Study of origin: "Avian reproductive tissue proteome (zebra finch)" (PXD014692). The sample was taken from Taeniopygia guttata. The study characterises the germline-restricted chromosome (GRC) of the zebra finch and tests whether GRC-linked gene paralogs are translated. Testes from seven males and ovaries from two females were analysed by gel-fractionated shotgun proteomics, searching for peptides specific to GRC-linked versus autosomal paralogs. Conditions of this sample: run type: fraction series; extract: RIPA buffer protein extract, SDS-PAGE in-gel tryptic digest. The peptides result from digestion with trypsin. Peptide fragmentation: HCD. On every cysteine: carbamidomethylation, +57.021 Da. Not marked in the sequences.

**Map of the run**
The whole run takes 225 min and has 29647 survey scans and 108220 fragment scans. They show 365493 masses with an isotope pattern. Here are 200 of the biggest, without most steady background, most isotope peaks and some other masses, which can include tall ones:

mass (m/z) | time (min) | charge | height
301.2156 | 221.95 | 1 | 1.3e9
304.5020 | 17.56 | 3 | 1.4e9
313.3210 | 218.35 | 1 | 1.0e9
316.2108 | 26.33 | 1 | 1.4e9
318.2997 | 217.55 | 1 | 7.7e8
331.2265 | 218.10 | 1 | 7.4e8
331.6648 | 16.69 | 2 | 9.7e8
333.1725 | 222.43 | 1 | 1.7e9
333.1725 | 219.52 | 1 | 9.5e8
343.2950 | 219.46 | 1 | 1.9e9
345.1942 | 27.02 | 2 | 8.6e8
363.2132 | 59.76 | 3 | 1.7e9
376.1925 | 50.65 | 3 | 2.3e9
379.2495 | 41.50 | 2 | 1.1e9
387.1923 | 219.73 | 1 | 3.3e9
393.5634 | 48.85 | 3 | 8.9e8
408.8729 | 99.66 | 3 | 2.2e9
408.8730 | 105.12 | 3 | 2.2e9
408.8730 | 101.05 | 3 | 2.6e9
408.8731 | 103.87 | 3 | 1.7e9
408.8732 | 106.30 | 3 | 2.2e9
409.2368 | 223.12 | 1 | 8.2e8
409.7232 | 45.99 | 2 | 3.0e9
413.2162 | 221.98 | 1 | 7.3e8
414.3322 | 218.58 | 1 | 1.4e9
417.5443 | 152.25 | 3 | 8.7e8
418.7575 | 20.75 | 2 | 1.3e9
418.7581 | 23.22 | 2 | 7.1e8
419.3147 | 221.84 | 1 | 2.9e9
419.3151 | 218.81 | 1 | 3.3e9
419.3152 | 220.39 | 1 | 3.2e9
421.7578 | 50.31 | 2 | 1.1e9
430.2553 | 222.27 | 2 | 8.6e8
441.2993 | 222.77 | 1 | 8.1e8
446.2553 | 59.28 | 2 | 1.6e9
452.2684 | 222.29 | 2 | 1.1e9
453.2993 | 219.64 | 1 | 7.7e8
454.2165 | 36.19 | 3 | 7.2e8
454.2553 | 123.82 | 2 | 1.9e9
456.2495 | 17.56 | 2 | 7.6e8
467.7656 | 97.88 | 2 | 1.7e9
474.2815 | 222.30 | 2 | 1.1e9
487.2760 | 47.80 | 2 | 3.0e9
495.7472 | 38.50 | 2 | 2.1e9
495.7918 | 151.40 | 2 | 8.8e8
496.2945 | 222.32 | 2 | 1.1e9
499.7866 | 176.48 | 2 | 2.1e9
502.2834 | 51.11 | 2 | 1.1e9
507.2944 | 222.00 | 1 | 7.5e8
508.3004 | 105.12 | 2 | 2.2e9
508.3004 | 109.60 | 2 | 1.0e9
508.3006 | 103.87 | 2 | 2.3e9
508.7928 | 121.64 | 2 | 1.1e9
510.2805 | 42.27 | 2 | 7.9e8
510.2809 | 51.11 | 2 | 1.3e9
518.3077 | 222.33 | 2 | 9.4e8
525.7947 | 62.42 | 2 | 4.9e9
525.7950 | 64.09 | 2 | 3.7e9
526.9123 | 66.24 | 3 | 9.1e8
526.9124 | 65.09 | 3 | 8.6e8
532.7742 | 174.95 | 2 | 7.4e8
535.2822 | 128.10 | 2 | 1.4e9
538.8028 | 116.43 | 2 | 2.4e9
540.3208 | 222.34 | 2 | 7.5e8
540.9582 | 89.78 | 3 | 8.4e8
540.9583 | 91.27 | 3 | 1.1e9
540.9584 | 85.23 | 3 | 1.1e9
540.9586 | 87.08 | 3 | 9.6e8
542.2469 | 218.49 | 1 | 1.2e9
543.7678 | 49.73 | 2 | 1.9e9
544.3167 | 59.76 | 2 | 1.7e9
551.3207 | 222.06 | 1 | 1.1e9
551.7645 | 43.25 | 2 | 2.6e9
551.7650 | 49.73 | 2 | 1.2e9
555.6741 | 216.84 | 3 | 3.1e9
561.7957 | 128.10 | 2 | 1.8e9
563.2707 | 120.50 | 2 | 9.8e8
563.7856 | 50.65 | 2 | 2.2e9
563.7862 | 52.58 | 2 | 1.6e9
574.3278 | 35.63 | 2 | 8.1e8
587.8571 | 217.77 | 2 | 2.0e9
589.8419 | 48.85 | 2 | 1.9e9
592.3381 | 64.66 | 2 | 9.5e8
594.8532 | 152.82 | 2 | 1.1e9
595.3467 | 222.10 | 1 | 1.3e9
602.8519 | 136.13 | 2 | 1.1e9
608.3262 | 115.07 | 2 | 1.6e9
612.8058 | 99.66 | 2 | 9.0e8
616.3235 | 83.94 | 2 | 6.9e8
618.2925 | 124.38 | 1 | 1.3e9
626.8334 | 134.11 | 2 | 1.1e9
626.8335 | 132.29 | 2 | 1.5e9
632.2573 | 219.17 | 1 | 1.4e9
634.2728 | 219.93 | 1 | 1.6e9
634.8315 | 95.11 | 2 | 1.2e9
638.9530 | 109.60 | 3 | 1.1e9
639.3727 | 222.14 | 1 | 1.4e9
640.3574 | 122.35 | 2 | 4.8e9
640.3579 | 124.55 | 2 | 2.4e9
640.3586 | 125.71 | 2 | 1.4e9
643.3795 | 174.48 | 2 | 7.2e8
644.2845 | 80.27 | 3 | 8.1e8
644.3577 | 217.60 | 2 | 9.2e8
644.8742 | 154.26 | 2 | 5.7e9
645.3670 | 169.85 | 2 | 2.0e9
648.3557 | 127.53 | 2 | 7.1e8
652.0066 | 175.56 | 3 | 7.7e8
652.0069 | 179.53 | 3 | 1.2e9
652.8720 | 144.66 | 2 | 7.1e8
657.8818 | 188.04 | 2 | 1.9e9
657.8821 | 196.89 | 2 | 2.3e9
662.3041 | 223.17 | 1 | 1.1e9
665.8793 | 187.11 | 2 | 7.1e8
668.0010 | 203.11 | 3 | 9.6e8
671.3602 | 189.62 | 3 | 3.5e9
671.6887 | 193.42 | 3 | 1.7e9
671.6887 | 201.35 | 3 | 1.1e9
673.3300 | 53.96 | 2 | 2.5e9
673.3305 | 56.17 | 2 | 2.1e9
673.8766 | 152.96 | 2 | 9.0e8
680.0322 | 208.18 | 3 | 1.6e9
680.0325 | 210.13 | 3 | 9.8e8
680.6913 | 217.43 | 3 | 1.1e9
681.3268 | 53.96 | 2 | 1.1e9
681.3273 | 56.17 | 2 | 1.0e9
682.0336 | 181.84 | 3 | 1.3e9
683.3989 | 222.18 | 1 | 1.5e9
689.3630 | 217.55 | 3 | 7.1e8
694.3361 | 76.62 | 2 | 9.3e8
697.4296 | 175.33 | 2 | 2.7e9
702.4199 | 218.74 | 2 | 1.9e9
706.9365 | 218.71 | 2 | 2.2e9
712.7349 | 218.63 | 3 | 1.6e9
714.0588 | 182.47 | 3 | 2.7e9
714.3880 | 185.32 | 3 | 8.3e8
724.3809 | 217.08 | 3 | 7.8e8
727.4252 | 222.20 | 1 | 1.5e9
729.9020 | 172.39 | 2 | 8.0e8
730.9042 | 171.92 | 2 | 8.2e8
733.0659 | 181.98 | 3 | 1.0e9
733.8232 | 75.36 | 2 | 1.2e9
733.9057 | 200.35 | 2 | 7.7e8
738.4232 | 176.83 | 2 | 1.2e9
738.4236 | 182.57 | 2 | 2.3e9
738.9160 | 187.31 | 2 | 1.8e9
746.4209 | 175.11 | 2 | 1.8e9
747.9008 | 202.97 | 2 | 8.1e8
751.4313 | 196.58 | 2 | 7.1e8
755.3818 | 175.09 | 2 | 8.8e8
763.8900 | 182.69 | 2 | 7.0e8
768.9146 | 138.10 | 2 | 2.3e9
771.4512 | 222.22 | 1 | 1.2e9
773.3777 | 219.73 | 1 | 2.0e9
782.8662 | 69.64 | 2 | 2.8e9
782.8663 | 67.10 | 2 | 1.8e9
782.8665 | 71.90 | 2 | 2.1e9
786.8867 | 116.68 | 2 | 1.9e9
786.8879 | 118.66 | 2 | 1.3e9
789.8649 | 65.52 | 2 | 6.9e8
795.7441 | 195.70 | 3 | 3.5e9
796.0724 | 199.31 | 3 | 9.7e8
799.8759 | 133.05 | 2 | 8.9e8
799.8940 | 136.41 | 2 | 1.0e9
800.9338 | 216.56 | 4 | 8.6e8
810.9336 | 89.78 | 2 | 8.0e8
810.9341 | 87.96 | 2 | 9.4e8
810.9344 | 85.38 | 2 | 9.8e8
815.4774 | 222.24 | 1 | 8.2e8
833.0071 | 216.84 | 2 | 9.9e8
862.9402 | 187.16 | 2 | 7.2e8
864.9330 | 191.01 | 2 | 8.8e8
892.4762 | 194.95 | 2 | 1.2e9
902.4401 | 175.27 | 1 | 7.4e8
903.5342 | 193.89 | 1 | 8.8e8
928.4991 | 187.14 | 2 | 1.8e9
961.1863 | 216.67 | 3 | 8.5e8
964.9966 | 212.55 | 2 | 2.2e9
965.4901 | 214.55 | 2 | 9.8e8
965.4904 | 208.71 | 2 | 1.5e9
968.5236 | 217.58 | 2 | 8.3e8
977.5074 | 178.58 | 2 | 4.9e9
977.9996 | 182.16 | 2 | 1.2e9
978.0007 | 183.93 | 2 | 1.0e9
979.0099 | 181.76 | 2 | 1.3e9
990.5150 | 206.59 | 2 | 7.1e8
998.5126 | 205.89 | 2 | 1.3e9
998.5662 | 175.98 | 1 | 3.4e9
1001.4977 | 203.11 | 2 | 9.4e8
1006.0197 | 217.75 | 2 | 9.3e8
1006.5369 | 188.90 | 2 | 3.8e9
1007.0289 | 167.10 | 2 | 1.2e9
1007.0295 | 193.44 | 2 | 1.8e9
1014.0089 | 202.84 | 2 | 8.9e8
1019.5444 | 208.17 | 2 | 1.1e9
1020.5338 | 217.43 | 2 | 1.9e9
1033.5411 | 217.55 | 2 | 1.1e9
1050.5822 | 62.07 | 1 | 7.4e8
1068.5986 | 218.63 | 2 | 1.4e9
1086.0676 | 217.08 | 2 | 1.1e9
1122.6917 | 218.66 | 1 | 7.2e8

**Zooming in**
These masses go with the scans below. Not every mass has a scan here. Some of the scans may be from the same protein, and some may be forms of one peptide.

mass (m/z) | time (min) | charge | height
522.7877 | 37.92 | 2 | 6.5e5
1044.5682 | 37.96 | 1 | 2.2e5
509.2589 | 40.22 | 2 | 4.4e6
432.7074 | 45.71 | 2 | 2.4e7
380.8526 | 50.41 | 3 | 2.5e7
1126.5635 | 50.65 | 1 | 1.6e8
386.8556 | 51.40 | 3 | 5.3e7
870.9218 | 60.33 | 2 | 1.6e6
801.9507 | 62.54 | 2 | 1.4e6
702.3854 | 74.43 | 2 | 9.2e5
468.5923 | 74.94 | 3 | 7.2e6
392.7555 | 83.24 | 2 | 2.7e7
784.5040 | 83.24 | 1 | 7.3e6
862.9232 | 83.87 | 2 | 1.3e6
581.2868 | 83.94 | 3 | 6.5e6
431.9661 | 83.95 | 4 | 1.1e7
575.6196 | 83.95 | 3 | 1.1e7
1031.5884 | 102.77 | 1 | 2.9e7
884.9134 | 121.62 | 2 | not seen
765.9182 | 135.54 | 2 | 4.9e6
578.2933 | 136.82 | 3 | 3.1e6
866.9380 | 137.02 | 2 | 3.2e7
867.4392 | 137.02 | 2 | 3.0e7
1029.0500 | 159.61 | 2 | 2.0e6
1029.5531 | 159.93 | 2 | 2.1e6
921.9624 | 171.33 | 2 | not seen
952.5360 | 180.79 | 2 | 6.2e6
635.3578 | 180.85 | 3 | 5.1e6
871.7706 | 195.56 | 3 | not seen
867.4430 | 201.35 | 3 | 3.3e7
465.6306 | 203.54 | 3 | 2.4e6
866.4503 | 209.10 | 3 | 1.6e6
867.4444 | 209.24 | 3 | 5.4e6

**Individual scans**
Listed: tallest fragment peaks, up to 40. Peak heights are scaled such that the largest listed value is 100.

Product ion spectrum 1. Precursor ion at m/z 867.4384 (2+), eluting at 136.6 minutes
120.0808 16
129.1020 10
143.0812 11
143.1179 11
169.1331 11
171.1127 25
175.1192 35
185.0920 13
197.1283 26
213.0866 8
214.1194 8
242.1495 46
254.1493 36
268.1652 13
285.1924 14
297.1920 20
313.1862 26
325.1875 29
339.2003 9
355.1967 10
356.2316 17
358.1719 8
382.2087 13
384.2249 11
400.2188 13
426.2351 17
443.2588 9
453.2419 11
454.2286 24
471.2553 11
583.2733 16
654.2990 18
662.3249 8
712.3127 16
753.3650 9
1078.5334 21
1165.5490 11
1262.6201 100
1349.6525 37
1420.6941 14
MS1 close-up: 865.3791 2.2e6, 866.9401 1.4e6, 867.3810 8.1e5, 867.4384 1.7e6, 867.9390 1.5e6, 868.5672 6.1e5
Fragment ions:
175.1192 → y1
654.2990 → y5
753.3650 → y6
1078.5334 → y9
1262.6201 → y11
1349.6525 → y12
1420.6941 → y13
171.1127 → b2
242.1495 → b3
313.1862 → b4
384.2249 → b5
471.2553 → b6
453.2419 → b6-H2O
143.1179 → a2
285.1924 → a4
356.2316 → a5
443.2588 → a6
143.0812 → int(AA)
185.0920 → int(SP)
213.0866 → int(PD)
214.1194 → int(AAA)
120.0808 → imm F
First choice: GLAAASPSPDLVFATCR isolated at M+1
Estimated probability: 0.99
Alternative assignments: none in contention
Source protein: C-factor (LOC100224487, A0A674HN58)

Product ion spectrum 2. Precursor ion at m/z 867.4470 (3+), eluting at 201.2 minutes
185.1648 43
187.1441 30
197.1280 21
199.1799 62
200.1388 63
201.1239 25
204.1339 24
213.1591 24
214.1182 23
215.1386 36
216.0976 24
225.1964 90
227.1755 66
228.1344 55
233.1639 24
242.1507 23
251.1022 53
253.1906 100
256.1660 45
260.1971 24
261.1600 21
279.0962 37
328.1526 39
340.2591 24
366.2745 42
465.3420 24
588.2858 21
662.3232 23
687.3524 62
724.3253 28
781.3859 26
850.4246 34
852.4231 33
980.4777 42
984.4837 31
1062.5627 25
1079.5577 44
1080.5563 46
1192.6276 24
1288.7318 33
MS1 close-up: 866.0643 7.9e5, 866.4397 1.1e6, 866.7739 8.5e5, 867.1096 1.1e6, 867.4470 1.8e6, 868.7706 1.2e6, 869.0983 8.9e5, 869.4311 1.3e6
Fragment ions:
260.1971 → y2
204.1339 → y3++
781.3859 → y6
852.4231 → y7
980.4777 → y8
1079.5577 → y9
1192.6276 → y10
984.4837 → y18++
256.1660 → b3
1080.5563 → y9 M+1
First choice: AAIINM(+15.99)SSLAASMQLVQANEMFLK isolated at M+3
Estimated probability: 0.45
Alternative assignments: AAIINMSSLAASM(+15.99)QLVQANEMFLK isolated at M+3 (0.40)
The peaks do not settle the modification site.
Source protein: C-factor (LOC100224487, A0A674HN58)

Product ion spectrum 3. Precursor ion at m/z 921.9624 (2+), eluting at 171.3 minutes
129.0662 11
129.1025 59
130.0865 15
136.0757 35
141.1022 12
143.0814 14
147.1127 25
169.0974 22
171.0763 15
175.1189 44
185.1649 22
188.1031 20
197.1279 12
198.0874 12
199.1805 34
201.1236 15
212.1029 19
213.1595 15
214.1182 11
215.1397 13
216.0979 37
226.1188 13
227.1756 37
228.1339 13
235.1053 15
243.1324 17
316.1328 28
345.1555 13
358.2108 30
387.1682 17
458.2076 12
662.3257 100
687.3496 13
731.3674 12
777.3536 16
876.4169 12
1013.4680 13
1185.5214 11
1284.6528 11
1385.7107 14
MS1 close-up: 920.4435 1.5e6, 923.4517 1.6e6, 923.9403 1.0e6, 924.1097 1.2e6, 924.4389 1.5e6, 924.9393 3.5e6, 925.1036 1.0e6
Fragment ions:
147.1127 → y1
358.2108 → y3
1284.6528 → y11
1385.7107 → y12
169.0974 → b2
316.1328 → b3
387.1682 → b4
458.2076 → b5
129.1025 → y1-H2O
130.0865 → y1-NH3
141.1022 → a2
First choice: PAM(+15.99)AATSFVLMTTFPNK
Estimated probability: 0.85
Alternative assignments: another sequence or form (0.15)
Source protein: NSFL1 cofactor (NSFL1C, A0A674HQC7)

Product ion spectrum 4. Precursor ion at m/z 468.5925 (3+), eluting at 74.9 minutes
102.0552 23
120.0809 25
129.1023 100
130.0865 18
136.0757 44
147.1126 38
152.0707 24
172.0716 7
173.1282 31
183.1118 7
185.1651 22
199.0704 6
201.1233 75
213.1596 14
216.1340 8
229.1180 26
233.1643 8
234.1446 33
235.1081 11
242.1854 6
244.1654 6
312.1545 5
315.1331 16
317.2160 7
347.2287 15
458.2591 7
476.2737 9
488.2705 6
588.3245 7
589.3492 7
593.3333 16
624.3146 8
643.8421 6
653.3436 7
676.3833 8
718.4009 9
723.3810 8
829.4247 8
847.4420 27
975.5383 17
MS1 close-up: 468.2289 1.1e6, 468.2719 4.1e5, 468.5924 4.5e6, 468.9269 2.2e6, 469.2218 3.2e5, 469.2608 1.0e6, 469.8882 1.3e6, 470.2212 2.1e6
Fragment ions:
147.1126 → y1
234.1446 → y2
347.2287 → y3
476.2737 → y4
589.3492 → y5
718.4009 → y6
847.4420 → y7
975.5383 → y8
488.2705 → y8++
588.3245 → y10++
229.1180 → b2
129.1023 → y1-H2O
130.0865 → y1-NH3
216.1340 → y2-H2O
458.2591 → y4-H2O
829.4247 → y7-H2O
643.8421 → y11-H2O++
201.1233 → a2
242.1854 → int(LK)
102.0552 → imm E
First choice: VESLKEELELSK
Estimated probability: 0.99
Alternative assignments: none in contention
Source protein: Endoplasmic reticulum transmembrane protein (A0A674G9W1)

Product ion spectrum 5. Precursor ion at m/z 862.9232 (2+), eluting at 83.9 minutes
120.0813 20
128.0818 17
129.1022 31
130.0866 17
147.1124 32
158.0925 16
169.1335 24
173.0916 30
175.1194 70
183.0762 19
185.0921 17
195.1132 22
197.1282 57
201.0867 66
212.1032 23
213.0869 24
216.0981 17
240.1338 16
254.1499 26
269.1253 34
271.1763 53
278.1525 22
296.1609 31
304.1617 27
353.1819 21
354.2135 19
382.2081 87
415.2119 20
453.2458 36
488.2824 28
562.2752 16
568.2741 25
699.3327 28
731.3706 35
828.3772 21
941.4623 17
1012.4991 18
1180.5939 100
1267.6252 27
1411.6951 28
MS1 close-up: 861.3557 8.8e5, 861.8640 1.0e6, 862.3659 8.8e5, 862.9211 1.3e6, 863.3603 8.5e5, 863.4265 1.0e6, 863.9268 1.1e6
Fragment ions:
147.1124 → y1
278.1525 → y2
415.2119 → y3
562.2752 → y4
699.3327 → y5
828.3772 → y6
941.4623 → y7
1012.4991 → y8
1180.5939 → y10
1267.6252 → y11
1411.6951 → y13
201.0867 → b2
129.1022 → y1-H2O
130.0866 → y1-NH3
183.0762 → b2-H2O
296.1609 → b3-H2O
353.1819 → b4-H2O
173.0916 → a2
185.0921 → int(SP)
240.1338 → int(PAA)
120.0813 → imm F
First choice: EALGSSPAALEHFHMK
Estimated probability: 0.99
Alternative assignments: none in contention
Source protein: Endoplasmic reticulum transmembrane protein (A0A674G9W1)

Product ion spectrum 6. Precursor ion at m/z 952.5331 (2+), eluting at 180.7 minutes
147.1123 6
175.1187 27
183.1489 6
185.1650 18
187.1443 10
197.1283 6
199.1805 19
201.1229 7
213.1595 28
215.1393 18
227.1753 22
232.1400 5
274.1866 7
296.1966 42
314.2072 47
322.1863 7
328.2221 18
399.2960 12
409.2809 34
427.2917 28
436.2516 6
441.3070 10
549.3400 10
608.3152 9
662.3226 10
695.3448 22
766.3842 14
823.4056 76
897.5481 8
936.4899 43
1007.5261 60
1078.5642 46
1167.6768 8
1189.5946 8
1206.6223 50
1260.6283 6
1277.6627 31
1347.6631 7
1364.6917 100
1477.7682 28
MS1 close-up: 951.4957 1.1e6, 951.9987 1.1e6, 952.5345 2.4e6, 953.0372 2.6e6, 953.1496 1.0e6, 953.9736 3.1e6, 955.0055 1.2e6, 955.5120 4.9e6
Fragment ions:
175.1187 → y1
322.1863 → y2
608.3152 → y5
695.3448 → y6
766.3842 → y7
823.4056 → y8
936.4899 → y9
1007.5261 → y10
1078.5642 → y11
1206.6223 → y12
1277.6627 → y13
1364.6917 → y14
1477.7682 → y15
213.1595 → b2
314.2072 → b3
427.2917 → b4
897.5481 → b9
1189.5946 → y12-NH3
1260.6283 → y13-NH3
1347.6631 → y14-NH3
296.1966 → b3-H2O
409.2809 → b4-H2O
185.1650 → a2
399.2960 → a4
187.1443 → int(TL-CO)
197.1283 → int(TL-H2O)
199.1805 → int(LI-CO)
201.1229 → int(VT)
215.1393 → int(TL)
227.1753 → int(LI)
328.2221 → int(TLI)
First choice: LVTLISAQAALGASSQAFR
Estimated probability: 0.99
Alternative assignments: none in contention
Source protein: Endoplasmic reticulum transmembrane protein (A0A674G9W1)

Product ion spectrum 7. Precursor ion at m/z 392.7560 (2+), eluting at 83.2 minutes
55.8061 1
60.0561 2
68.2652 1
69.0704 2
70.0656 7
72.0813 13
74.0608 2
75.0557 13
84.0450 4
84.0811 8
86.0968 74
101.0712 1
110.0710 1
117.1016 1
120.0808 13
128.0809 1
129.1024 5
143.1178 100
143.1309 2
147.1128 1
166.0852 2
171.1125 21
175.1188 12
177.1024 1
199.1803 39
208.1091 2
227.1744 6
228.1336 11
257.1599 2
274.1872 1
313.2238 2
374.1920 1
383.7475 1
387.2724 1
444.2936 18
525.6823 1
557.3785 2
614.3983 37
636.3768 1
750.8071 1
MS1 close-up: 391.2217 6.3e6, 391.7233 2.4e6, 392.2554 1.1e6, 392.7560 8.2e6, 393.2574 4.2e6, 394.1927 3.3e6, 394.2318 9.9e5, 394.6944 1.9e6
Fragment ions:
175.1188 → y1
274.1872 → y2
387.2724 → y3
444.2936 → y4
557.3785 → y5
614.3983 → y6
171.1125 → b2
228.1336 → b3
257.1599 → y2-NH3
143.1178 → a2
383.7475 → precursor-H2O++
72.0813 → imm V
86.0968 → imm L/I
First choice: GIGLGLVR
Estimated probability: 0.99
Alternative assignments: none in contention
Source protein: C-factor (LOC100224487, A0A674HN58)

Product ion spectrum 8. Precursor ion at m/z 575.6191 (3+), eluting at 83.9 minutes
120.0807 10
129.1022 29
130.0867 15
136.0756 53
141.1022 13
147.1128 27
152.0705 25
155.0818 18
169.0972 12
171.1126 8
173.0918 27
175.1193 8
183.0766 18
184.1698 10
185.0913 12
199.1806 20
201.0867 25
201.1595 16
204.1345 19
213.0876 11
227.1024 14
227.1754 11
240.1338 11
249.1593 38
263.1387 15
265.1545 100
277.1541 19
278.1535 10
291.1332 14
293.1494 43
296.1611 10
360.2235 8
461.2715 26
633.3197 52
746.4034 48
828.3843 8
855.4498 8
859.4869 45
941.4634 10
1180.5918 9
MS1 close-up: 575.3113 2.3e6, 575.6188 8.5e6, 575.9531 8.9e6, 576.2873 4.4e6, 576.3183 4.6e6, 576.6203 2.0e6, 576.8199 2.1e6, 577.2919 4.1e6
Same neutral mass as scan 5, at another charge and at about the same time. Shared peaks include that scan's b2, y1, y2, y6, y7 and y10.
Fragment ions:
147.1128 → y1
278.1535 → y2
828.3843 → y6
941.4634 → y7
1180.5918 → y10
201.0867 → b2
129.1022 → y1-H2O
130.0867 → y1-NH3
183.0766 → b2-H2O
296.1611 → b3-H2O
173.0918 → a2
120.0807 → imm F
First choice: EALGSSPAALEHFHMK
Estimated probability: 0.90
Alternative assignments: none in contention
Source protein: Endoplasmic reticulum transmembrane protein (A0A674G9W1)

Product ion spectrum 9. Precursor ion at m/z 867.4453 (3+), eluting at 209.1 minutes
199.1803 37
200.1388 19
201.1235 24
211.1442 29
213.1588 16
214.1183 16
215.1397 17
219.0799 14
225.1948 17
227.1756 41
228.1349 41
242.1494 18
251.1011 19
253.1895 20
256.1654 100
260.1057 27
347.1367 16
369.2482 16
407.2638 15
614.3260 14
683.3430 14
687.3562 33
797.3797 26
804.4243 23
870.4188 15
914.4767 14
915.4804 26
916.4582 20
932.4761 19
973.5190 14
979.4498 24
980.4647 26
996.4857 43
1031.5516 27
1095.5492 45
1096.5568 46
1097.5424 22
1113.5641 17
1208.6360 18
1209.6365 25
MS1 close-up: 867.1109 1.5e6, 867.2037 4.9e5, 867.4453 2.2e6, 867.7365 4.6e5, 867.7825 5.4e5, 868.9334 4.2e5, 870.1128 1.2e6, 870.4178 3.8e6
Fragment ions:
407.2638 → y3
683.3430 → y5
797.3797 → y6
996.4857 → y8
1095.5492 → y9
1208.6360 → y10
256.1654 → b3
369.2482 → b4
614.3260 → b6
804.4243 → y7-CH4SO
932.4761 → y8-CH4SO
979.4498 → y8-NH3
1031.5516 → y9-CH4SO
1113.5641 → b12-NH3
347.1367 → int(SMQ)
1096.5568 → y9 M+1
1209.6365 → y10 M+1
First choice: AAIINMSSLAASMQLVQANEM(+15.99)FLK isolated at M+3
Estimated probability: 0.85
Alternative assignments: another sequence or form (0.15)
Source protein: C-factor (LOC100224487, A0A674HN58)

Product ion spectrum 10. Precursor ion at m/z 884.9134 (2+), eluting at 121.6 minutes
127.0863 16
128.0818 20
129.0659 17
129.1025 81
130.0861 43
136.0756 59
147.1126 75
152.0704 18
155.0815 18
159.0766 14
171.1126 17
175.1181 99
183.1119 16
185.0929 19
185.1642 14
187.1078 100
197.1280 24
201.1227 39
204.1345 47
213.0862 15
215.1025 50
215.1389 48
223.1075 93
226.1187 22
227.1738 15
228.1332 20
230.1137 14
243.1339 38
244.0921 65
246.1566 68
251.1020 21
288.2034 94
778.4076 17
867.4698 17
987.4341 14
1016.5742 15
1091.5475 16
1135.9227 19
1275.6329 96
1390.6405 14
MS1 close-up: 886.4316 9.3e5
Fragment ions:
175.1181 → y1
288.2034 → y2
778.4076 → y6
1091.5475 → y9
1275.6329 → y11
1390.6405 → y12
251.1020 → b2
223.1075 → a2
136.0756 → imm Y
First choice: SYQDPSNAQFLDDIR
Estimated probability: 0.99
Alternative assignments: none in contention
Source protein: NSFL1 cofactor (NSFL1C, A0A674HQC7)

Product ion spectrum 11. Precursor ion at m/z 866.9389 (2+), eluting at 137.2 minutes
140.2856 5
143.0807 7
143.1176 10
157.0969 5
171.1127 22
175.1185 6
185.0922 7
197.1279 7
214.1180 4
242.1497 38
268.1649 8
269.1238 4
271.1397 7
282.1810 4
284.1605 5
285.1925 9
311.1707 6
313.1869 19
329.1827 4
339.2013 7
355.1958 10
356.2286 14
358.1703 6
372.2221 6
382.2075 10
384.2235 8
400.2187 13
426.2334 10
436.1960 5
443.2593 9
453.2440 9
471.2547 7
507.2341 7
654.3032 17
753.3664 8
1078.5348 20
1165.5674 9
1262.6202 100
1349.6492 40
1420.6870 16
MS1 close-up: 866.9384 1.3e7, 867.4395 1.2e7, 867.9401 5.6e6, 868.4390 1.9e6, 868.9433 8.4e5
Fragment ions:
175.1185 → y1
436.1960 → y3
507.2341 → y4
654.3032 → y5
753.3664 → y6
1078.5348 → y9
1165.5674 → y10
1262.6202 → y11
1349.6492 → y12
1420.6870 → y13
171.1127 → b2
242.1497 → b3
313.1869 → b4
384.2235 → b5
471.2547 → b6
453.2440 → b6-H2O
143.1176 → a2
285.1925 → a4
356.2286 → a5
443.2593 → a6
143.0807 → int(AA)
157.0969 → int(SP-CO)
185.0922 → int(SP)
214.1180 → int(AAA)
First choice: GLAAASPSPDLVFATCR
Estimated probability: 0.99
Alternative assignments: none in contention
Source protein: C-factor (LOC100224487, A0A674HN58)

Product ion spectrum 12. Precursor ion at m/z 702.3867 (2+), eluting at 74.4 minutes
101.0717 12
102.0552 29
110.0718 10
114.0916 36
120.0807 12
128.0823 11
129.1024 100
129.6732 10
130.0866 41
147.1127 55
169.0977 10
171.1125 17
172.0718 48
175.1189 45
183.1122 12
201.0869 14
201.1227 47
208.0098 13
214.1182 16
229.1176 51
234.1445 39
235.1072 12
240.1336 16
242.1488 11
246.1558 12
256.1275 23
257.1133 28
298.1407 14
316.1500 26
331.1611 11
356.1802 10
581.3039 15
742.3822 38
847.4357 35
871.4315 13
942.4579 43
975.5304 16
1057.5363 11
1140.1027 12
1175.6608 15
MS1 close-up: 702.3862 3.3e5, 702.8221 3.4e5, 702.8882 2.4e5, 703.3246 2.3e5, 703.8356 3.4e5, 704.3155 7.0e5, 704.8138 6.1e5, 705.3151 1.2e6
The same neutral mass as scan 4, in a different charge state. The peaks in common include scan 4's b2, y1, y2, y7 and y8.
Fragment ions:
147.1127 → y1
234.1445 → y2
847.4357 → y7
975.5304 → y8
1175.6608 → y10
229.1176 → b2
316.1500 → b3
1057.5363 → b9
129.1024 → y1-H2O
130.0866 → y1-NH3
298.1407 → b3-H2O
201.1227 → a2
102.0552 → imm E
First choice: VESLKEELELSK
Estimated probability: 0.99
Alternative assignments: none in contention
Source protein: Endoplasmic reticulum transmembrane protein (A0A674G9W1)

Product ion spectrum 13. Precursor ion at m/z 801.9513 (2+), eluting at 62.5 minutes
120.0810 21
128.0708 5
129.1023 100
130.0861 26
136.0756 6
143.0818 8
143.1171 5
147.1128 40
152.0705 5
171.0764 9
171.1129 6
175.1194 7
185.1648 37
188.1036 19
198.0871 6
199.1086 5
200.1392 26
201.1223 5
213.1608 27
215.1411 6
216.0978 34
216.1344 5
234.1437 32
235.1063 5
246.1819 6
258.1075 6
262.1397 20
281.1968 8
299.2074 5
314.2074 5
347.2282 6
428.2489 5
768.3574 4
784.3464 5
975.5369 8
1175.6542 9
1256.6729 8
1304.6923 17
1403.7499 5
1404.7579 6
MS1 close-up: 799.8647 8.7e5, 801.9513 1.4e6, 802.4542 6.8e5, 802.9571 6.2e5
Against scan 12, this peptide measures about 199.13 Da heavier. Recurring here: scan 12's y1, y2, y8 and y10. Moved by the same mass: that scan's b2 to 428.2489 (b4 here), b9 to 1256.6729 (b11 here).
Fragment ions:
147.1128 → y1
234.1437 → y2
347.2282 → y3
975.5369 → y8
1175.6542 → y10
1304.6923 → y11
1403.7499 → y12
200.1392 → b2
299.2074 → b3
428.2489 → b4
1256.6729 → b11
129.1023 → y1-H2O
130.0861 → y1-NH3
216.1344 → y2-H2O
281.1968 → b3-H2O
1404.7579 → y12 M+1
First choice: AKVESLKEELELSK
Estimated probability: 0.99
Alternative assignments: none in contention
Source protein: Endoplasmic reticulum transmembrane protein (A0A674G9W1)

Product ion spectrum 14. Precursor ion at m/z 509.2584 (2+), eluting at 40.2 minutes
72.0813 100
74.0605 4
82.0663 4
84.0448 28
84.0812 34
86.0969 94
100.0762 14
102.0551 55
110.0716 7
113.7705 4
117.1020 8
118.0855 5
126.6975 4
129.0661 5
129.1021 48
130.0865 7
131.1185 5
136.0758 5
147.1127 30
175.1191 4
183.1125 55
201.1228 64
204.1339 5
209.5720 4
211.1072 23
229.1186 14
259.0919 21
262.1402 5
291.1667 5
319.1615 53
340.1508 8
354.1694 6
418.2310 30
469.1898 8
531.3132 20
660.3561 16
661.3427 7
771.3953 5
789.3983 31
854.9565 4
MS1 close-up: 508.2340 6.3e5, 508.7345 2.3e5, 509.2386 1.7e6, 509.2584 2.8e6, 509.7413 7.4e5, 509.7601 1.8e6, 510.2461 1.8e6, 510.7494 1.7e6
Fragment ions:
147.1127 → y1
262.1402 → y2
319.1615 → y3
418.2310 → y4
531.3132 → y5
660.3561 → y6
789.3983 → y7
229.1186 → b2
129.1021 → y1-H2O
130.0865 → y1-NH3
771.3953 → y7-H2O
211.1072 → b2-H2O
340.1508 → b3-H2O
469.1898 → b4-H2O
102.0551 → a1
201.1228 → a2
259.0919 → int(EE)
72.0813 → imm V
84.0448 → imm E-H2O
84.0812 → imm K-NH3
86.0969 → imm L/I
First choice: EVEEIVGDK
Estimated probability: 0.99
Alternative assignments: none in contention
Source protein: C-factor (LOC100224487, A0A674HN58)

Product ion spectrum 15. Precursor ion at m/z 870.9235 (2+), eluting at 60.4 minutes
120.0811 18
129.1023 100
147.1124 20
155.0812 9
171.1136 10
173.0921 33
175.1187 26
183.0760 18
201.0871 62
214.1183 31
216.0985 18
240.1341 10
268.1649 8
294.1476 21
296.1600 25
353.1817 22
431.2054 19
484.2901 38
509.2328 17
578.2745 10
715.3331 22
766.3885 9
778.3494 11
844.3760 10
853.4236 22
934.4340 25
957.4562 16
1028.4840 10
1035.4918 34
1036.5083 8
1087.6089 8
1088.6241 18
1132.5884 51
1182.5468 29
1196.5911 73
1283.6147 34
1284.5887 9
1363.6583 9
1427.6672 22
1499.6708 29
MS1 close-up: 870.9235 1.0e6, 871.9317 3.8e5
Relative to scan 8, the neutral mass is about 16.00 Da heavier. The peaks in common include that scan's b2 and y1. Shifted by that mass: that scan's y2 to 294.1476, y6 to 844.3760, y7 to 957.4562, y10 to 1196.5911.
Fragment ions:
147.1124 → y1
294.1476 → y2
431.2054 → y3
578.2745 → y4
715.3331 → y5
844.3760 → y6
957.4562 → y7
1196.5911 → y10
1283.6147 → y11
1427.6672 → y13
201.0871 → b2
129.1023 → y1-H2O
1132.5884 → y10-CH4SO
183.0760 → b2-H2O
296.1600 → b3-H2O
353.1817 → b4-H2O
173.0921 → a2
171.1136 → int(LG)
240.1341 → int(PAA)
120.0811 → imm F
First choice: EALGSSPAALEHFHM(+15.99)K
Estimated probability: 0.99
Alternative assignments: none in contention
Source protein: Endoplasmic reticulum transmembrane protein (A0A674G9W1)

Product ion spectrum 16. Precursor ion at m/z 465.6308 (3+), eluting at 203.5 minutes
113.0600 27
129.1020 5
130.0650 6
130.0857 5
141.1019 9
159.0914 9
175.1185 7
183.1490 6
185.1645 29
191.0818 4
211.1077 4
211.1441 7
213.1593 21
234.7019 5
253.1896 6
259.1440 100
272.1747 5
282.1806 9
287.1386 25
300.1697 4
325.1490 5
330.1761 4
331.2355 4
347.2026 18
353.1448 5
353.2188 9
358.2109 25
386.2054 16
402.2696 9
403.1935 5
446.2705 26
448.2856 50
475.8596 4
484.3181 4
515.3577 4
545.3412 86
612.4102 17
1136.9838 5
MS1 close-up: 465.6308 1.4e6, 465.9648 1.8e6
Fragment ions: none
First choice: none found

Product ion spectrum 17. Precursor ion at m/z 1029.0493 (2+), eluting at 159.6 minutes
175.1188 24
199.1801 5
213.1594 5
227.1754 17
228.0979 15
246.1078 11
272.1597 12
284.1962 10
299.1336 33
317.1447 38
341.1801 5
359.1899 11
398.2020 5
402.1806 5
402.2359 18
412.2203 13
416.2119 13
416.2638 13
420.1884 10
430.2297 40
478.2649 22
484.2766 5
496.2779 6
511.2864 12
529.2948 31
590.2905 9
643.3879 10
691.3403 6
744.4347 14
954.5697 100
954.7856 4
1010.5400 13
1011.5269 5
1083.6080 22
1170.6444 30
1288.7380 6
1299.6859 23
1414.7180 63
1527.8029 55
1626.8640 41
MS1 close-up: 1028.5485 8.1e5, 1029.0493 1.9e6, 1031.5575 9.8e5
Fragment ions:
175.1188 → y1
416.2638 → y3
643.3879 → y5
744.4347 → y6
954.5697 → y8
1083.6080 → y9
1170.6444 → y10
1299.6859 → y11
1414.7180 → y12
1527.8029 → y13
1626.8640 → y14
246.1078 → b3
317.1447 → b4
430.2297 → b5
529.2948 → b6
228.0979 → b3-H2O
299.1336 → b4-H2O
412.2203 → b5-H2O
511.2864 → b6-H2O
402.2359 → a5
213.1594 → int(IV)
272.1597 → int(SAI)
284.1962 → int(AIV)
359.1899 → int(SSAI)
First choice: ASSAIVIDESEPITNIQIR isolated at M+1
Estimated probability: 0.99
Alternative assignments: none in contention
Source protein: NSFL1 cofactor (NSFL1C, A0A674HQC7)

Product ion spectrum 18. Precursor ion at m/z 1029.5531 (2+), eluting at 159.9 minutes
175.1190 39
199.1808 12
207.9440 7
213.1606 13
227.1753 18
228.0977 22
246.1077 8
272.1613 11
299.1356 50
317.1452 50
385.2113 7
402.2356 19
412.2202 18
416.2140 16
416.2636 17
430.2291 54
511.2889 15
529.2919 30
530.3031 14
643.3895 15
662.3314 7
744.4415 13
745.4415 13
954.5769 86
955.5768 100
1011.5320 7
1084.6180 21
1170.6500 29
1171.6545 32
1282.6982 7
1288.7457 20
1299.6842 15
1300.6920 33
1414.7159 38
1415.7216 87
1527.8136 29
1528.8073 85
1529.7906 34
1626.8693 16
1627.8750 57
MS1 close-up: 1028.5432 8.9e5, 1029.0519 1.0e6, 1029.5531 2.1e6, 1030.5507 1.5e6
Fragment ions:
175.1190 → y1
416.2636 → y3
643.3895 → y5
744.4415 → y6
954.5769 → y8
1170.6500 → y10
1299.6842 → y11
1414.7159 → y12
1527.8136 → y13
1626.8693 → y14
246.1077 → b3
317.1452 → b4
430.2291 → b5
529.2919 → b6
228.0977 → b3-H2O
299.1356 → b4-H2O
412.2202 → b5-H2O
511.2889 → b6-H2O
402.2356 → a5
213.1606 → int(IV)
272.1613 → int(SAI)
745.4415 → y6 M+1
955.5768 → y8 M+1
1171.6545 → y10 M+1
1300.6920 → y11 M+1
1415.7216 → y12 M+1
1528.8073 → y13 M+1
1627.8750 → y14 M+1
First choice: ASSAIVIDESEPITNIQIR isolated at M+2
Estimated probability: 0.99
Alternative assignments: none in contention
Source protein: NSFL1 cofactor (NSFL1C, A0A674HQC7)

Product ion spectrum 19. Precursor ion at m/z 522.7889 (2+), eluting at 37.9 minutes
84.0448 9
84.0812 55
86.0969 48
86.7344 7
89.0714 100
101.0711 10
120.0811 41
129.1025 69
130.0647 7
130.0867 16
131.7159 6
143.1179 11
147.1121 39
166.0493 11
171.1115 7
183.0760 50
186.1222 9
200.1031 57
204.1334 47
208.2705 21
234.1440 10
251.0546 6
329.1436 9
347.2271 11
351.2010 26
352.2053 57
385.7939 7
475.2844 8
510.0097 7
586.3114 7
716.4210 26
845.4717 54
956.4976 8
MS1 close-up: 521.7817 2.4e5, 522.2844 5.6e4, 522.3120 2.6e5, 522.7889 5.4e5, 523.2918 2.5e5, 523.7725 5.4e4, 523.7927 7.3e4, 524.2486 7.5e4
Fragment ions:
147.1121 → y1
234.1440 → y2
347.2271 → y3
475.2844 → y4
716.4210 → y6
845.4717 → y7
200.1031 → b2
329.1436 → b3
129.1025 → y1-H2O
130.0867 → y1-NH3
586.3114 → y5-NH3
956.4976 → y8-NH3
183.0760 → b2-NH3
84.0448 → imm E-H2O
84.0812 → imm K-NH3
86.0969 → imm L/I
101.0711 → imm Q
First choice: AQELQQLSK
Estimated probability: 0.99
Alternative assignments: none in contention
Source protein: C-factor (LOC100224487, A0A674HN58)

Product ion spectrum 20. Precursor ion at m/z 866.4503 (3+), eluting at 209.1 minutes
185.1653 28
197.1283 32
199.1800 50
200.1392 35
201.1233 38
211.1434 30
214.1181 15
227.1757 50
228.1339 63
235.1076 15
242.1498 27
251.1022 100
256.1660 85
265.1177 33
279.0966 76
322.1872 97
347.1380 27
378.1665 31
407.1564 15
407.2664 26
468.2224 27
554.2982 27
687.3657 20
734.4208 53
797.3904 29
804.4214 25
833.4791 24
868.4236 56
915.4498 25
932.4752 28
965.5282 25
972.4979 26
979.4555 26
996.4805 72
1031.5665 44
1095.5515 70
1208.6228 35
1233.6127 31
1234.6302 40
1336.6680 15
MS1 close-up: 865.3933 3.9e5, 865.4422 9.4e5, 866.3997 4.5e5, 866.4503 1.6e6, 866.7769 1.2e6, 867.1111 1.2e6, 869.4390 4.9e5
Fragment ions:
407.2664 → y3
554.2982 → y4
797.3904 → y6
868.4236 → y7
996.4805 → y8
1095.5515 → y9
1208.6228 → y10
256.1660 → b3
804.4214 → y7-CH4SO
979.4555 → y8-NH3
347.1380 → int(SMQ)
First choice: AAIINMSSLAASMQLVQANEM(+15.99)FLK
Estimated probability: 0.90
Alternative assignments: none in contention
Source protein: C-factor (LOC100224487, A0A674HN58)

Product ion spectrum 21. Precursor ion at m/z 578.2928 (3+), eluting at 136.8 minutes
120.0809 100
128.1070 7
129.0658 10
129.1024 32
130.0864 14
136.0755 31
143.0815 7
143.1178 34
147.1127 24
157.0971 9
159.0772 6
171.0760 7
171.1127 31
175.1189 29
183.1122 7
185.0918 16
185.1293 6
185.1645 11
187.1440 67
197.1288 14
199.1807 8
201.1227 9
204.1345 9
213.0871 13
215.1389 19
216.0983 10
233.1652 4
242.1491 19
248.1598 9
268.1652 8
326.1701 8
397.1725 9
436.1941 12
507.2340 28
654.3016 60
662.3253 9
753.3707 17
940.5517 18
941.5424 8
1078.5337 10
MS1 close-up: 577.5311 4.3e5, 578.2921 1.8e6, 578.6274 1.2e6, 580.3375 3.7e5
Same neutral mass as scan 11, at another charge and at about the same time. Recurring here: that scan's b2, b3, y1, y3, y4, y5, y6 and y9.
Fragment ions:
175.1189 → y1
436.1941 → y3
507.2340 → y4
654.3016 → y5
753.3707 → y6
1078.5337 → y9
171.1127 → b2
242.1491 → b3
143.1178 → a2
143.0815 → int(AA)
157.0971 → int(SP-CO)
159.0772 → int(AS)
185.0918 → int(SP)
185.1293 → int(LA)
213.0871 → int(PD)
326.1701 → int(PDL)
397.1725 → int(PSPD)
120.0809 → imm F
First choice: GLAAASPSPDLVFATCR
Estimated probability: 0.99
Alternative assignments: none in contention
Source protein: C-factor (LOC100224487, A0A674HN58)

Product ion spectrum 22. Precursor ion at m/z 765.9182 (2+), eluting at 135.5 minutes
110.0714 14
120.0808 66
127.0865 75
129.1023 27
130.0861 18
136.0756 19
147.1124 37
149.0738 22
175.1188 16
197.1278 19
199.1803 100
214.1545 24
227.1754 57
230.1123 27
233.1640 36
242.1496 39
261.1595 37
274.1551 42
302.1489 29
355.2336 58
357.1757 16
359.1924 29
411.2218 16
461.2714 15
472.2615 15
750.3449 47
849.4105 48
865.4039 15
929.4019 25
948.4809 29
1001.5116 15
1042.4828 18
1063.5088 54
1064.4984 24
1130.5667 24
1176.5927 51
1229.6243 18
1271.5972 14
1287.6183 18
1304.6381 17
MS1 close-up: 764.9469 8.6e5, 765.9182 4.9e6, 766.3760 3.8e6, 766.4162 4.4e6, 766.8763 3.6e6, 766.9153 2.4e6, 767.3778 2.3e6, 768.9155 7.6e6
Fragment ions:
147.1124 → y1
461.2714 → y4
750.3449 → y6
849.4105 → y7
948.4809 → y8
1063.5088 → y9
1176.5927 → y10
227.1754 → b2
355.2336 → b3
129.1023 → y1-H2O
130.0861 → y1-NH3
1287.6183 → y11-NH3
199.1803 → a2
214.1545 → int(LQ-CO)
242.1496 → int(LQ)
357.1757 → int(QLD)
First choice: LLQLDVVCENSIK
Estimated probability: 0.90
Alternative assignments: none in contention
Source protein: C-factor (LOC100224487, A0A674HN58)

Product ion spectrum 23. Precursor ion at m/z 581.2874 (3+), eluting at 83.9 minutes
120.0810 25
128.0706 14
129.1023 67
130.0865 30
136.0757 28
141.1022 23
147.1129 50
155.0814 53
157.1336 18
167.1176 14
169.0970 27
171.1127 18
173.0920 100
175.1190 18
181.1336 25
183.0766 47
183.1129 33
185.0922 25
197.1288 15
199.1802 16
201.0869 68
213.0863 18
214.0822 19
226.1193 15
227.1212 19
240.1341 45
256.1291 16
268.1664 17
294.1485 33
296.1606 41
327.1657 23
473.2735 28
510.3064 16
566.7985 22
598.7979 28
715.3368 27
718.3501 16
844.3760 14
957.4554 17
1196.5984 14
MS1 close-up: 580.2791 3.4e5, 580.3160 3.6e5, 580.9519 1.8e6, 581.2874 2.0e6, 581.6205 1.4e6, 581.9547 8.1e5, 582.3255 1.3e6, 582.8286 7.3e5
Fragment ions:
147.1129 → y1
294.1485 → y2
715.3368 → y5
844.3760 → y6
957.4554 → y7
1196.5984 → y10
598.7979 → y10++
201.0869 → b2
129.1023 → y1-H2O
130.0865 → y1-NH3
566.7985 → y10-CH4SO++
183.0766 → b2-H2O
296.1606 → b3-H2O
173.0920 → a2
141.1022 → int(PA-CO)
169.0970 → int(PA)
171.1127 → int(LG)
185.0922 → int(SP)
240.1341 → int(PAA)
256.1291 → int(SPA)
327.1657 → int(SPAA)
120.0810 → imm F
First choice: EALGSSPAALEHFHM(+15.99)K isolated at M+1
Estimated probability: 0.90
Alternative assignments: none in contention
Source protein: Endoplasmic reticulum transmembrane protein (A0A674G9W1)

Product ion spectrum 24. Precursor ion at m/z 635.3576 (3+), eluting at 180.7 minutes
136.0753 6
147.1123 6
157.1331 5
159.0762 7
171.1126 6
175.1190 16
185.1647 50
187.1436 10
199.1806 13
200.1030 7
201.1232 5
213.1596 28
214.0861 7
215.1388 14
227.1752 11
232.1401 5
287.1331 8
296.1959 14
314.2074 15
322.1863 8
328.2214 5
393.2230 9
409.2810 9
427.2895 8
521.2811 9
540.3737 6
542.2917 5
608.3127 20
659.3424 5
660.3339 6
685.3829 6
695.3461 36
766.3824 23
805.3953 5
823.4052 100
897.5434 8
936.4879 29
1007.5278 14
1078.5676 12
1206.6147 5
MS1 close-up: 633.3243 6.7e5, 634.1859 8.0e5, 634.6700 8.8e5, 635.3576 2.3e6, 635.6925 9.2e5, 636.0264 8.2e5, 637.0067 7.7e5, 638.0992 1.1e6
The same neutral mass as scan 6, in a different charge state and at about the same time. The peaks in common include that scan's y5, y6, y7, y8, y9, y10, y11 and y12.
Fragment ions:
175.1190 → y1
322.1863 → y2
393.2230 → y3
521.2811 → y4
608.3127 → y5
695.3461 → y6
766.3824 → y7
823.4052 → y8
936.4879 → y9
1007.5278 → y10
1078.5676 → y11
1206.6147 → y12
213.1596 → b2
314.2074 → b3
427.2895 → b4
540.3737 → b5
897.5434 → b9
805.3953 → y8-H2O
296.1959 → b3-H2O
409.2810 → b4-H2O
185.1647 → a2
159.0762 → int(SA)
171.1126 → int(LG)
187.1436 → int(TL-CO)
199.1806 → int(LI-CO)
200.1030 → int(AQ)
201.1232 → int(VT)
215.1388 → int(TL)
227.1752 → int(LI)
287.1331 → int(SAQ)
328.2214 → int(TLI)
First choice: LVTLISAQAALGASSQAFR
Estimated probability: 0.99
Alternative assignments: none in contention
Source protein: Endoplasmic reticulum transmembrane protein (A0A674G9W1)

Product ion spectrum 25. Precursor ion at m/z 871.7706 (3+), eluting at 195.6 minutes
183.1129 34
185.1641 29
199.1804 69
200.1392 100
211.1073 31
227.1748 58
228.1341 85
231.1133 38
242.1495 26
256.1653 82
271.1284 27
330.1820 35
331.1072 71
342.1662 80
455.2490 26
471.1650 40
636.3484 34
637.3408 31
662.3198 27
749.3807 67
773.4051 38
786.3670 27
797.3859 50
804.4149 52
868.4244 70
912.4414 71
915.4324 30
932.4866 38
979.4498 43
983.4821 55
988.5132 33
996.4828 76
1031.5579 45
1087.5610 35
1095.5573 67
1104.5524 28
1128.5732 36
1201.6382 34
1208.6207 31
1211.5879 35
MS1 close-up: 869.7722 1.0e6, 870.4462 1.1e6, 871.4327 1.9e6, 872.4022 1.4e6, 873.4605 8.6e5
Compared with scan 20, the neutral mass is about 15.96 Da heavier. Recurring here: that scan's b3, y6, y7, y8 and y9.
Fragment ions:
797.3859 → y6
868.4244 → y7
996.4828 → y8
1095.5573 → y9
256.1653 → b3
988.5132 → b10
932.4866 → y8-CH4SO
979.4498 → y8-NH3
1031.5579 → y9-CH4SO
1128.5732 → b12-H2O
First choice: AAIINM(+15.99)SSLAASMQLVQANEM(+15.99)FLK
Estimated probability: 0.90
Alternative assignments: none in contention
Source protein: C-factor (LOC100224487, A0A674HN58)

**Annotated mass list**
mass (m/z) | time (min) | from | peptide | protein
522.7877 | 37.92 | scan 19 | AQELQQLSK | C-factor (A0A674HN58)
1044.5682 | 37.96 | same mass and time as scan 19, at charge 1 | AQELQQLSK | C-factor (A0A674HN58)
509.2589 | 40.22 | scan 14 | EVEEIVGDK | C-factor (A0A674HN58)
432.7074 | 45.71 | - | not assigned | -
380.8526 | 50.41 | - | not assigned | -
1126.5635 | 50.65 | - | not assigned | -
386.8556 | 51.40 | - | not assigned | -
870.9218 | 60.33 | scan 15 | EALGSSPAALEHFHM(+15.99)K | Endoplasmic reticulum transmembrane protein (A0A674G9W1)
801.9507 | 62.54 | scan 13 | AKVESLKEELELSK | Endoplasmic reticulum transmembrane protein (A0A674G9W1)
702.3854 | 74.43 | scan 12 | VESLKEELELSK | Endoplasmic reticulum transmembrane protein (A0A674G9W1)
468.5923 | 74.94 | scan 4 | VESLKEELELSK | Endoplasmic reticulum transmembrane protein (A0A674G9W1)
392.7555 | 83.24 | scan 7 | GIGLGLVR | C-factor (A0A674HN58)
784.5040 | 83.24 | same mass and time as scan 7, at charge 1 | GIGLGLVR | C-factor (A0A674HN58)
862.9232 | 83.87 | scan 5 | EALGSSPAALEHFHMK | Endoplasmic reticulum transmembrane protein (A0A674G9W1)
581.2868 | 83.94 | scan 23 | EALGSSPAALEHFHM(+15.99)K isolated at M+1 | Endoplasmic reticulum transmembrane protein (A0A674G9W1)
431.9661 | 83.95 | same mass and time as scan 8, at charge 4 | EALGSSPAALEHFHMK | Endoplasmic reticulum transmembrane protein (A0A674G9W1)
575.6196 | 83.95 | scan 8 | EALGSSPAALEHFHMK | Endoplasmic reticulum transmembrane protein (A0A674G9W1)
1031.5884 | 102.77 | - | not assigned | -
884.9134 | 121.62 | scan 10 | SYQDPSNAQFLDDIR | NSFL1C
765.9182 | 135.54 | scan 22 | LLQLDVVCENSIK | C-factor (A0A674HN58)
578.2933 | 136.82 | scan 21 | GLAAASPSPDLVFATCR | C-factor (A0A674HN58)
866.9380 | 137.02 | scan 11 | GLAAASPSPDLVFATCR | C-factor (A0A674HN58)
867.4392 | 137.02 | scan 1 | GLAAASPSPDLVFATCR isolated at M+1 | C-factor (A0A674HN58)
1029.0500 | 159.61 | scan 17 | ASSAIVIDESEPITNIQIR isolated at M+1 | NSFL1C
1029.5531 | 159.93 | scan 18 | ASSAIVIDESEPITNIQIR isolated at M+2 | NSFL1C
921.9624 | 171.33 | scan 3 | PAM(+15.99)AATSFVLMTTFPNK | NSFL1C
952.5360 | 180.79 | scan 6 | LVTLISAQAALGASSQAFR | Endoplasmic reticulum transmembrane protein (A0A674G9W1)
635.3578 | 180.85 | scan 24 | LVTLISAQAALGASSQAFR | Endoplasmic reticulum transmembrane protein (A0A674G9W1)
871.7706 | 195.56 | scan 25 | AAIINM(+15.99)SSLAASMQLVQANEM(+15.99)FLK | C-factor (A0A674HN58)
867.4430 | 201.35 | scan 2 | AAIINM(+15.99)SSLAASMQLVQANEMFLK isolated at M+3 (site uncertain) | C-factor (A0A674HN58)
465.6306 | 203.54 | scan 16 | not assigned | -
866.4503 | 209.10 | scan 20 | AAIINMSSLAASMQLVQANEM(+15.99)FLK | C-factor (A0A674HN58)
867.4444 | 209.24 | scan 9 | AAIINMSSLAASMQLVQANEM(+15.99)FLK isolated at M+3 | C-factor (A0A674HN58)

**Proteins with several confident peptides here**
- Scans 1, 2, 7, 9, 11, 14, 19, 20, 21, 22 and 25: 6 peptides of C-factor (LOC100224487, A0A674HN58). These scans cover residues 123-147, 152-160, 167-179, 184-192 and 254-277 of its 359 residues.
- Scans 3, 10, 17 and 18: 3 peptides of NSFL1 cofactor (NSFL1C, A0A674HQC7). These scans cover residues 270-284, 353-371 and 400-416 of its 440 residues.
- Scans 4, 5, 6, 8, 12, 13, 15, 23 and 24: 4 peptides of Endoplasmic reticulum transmembrane protein (A0A674G9W1). These scans cover residues 79-94, 118-136 and 179-192 of its 262 residues.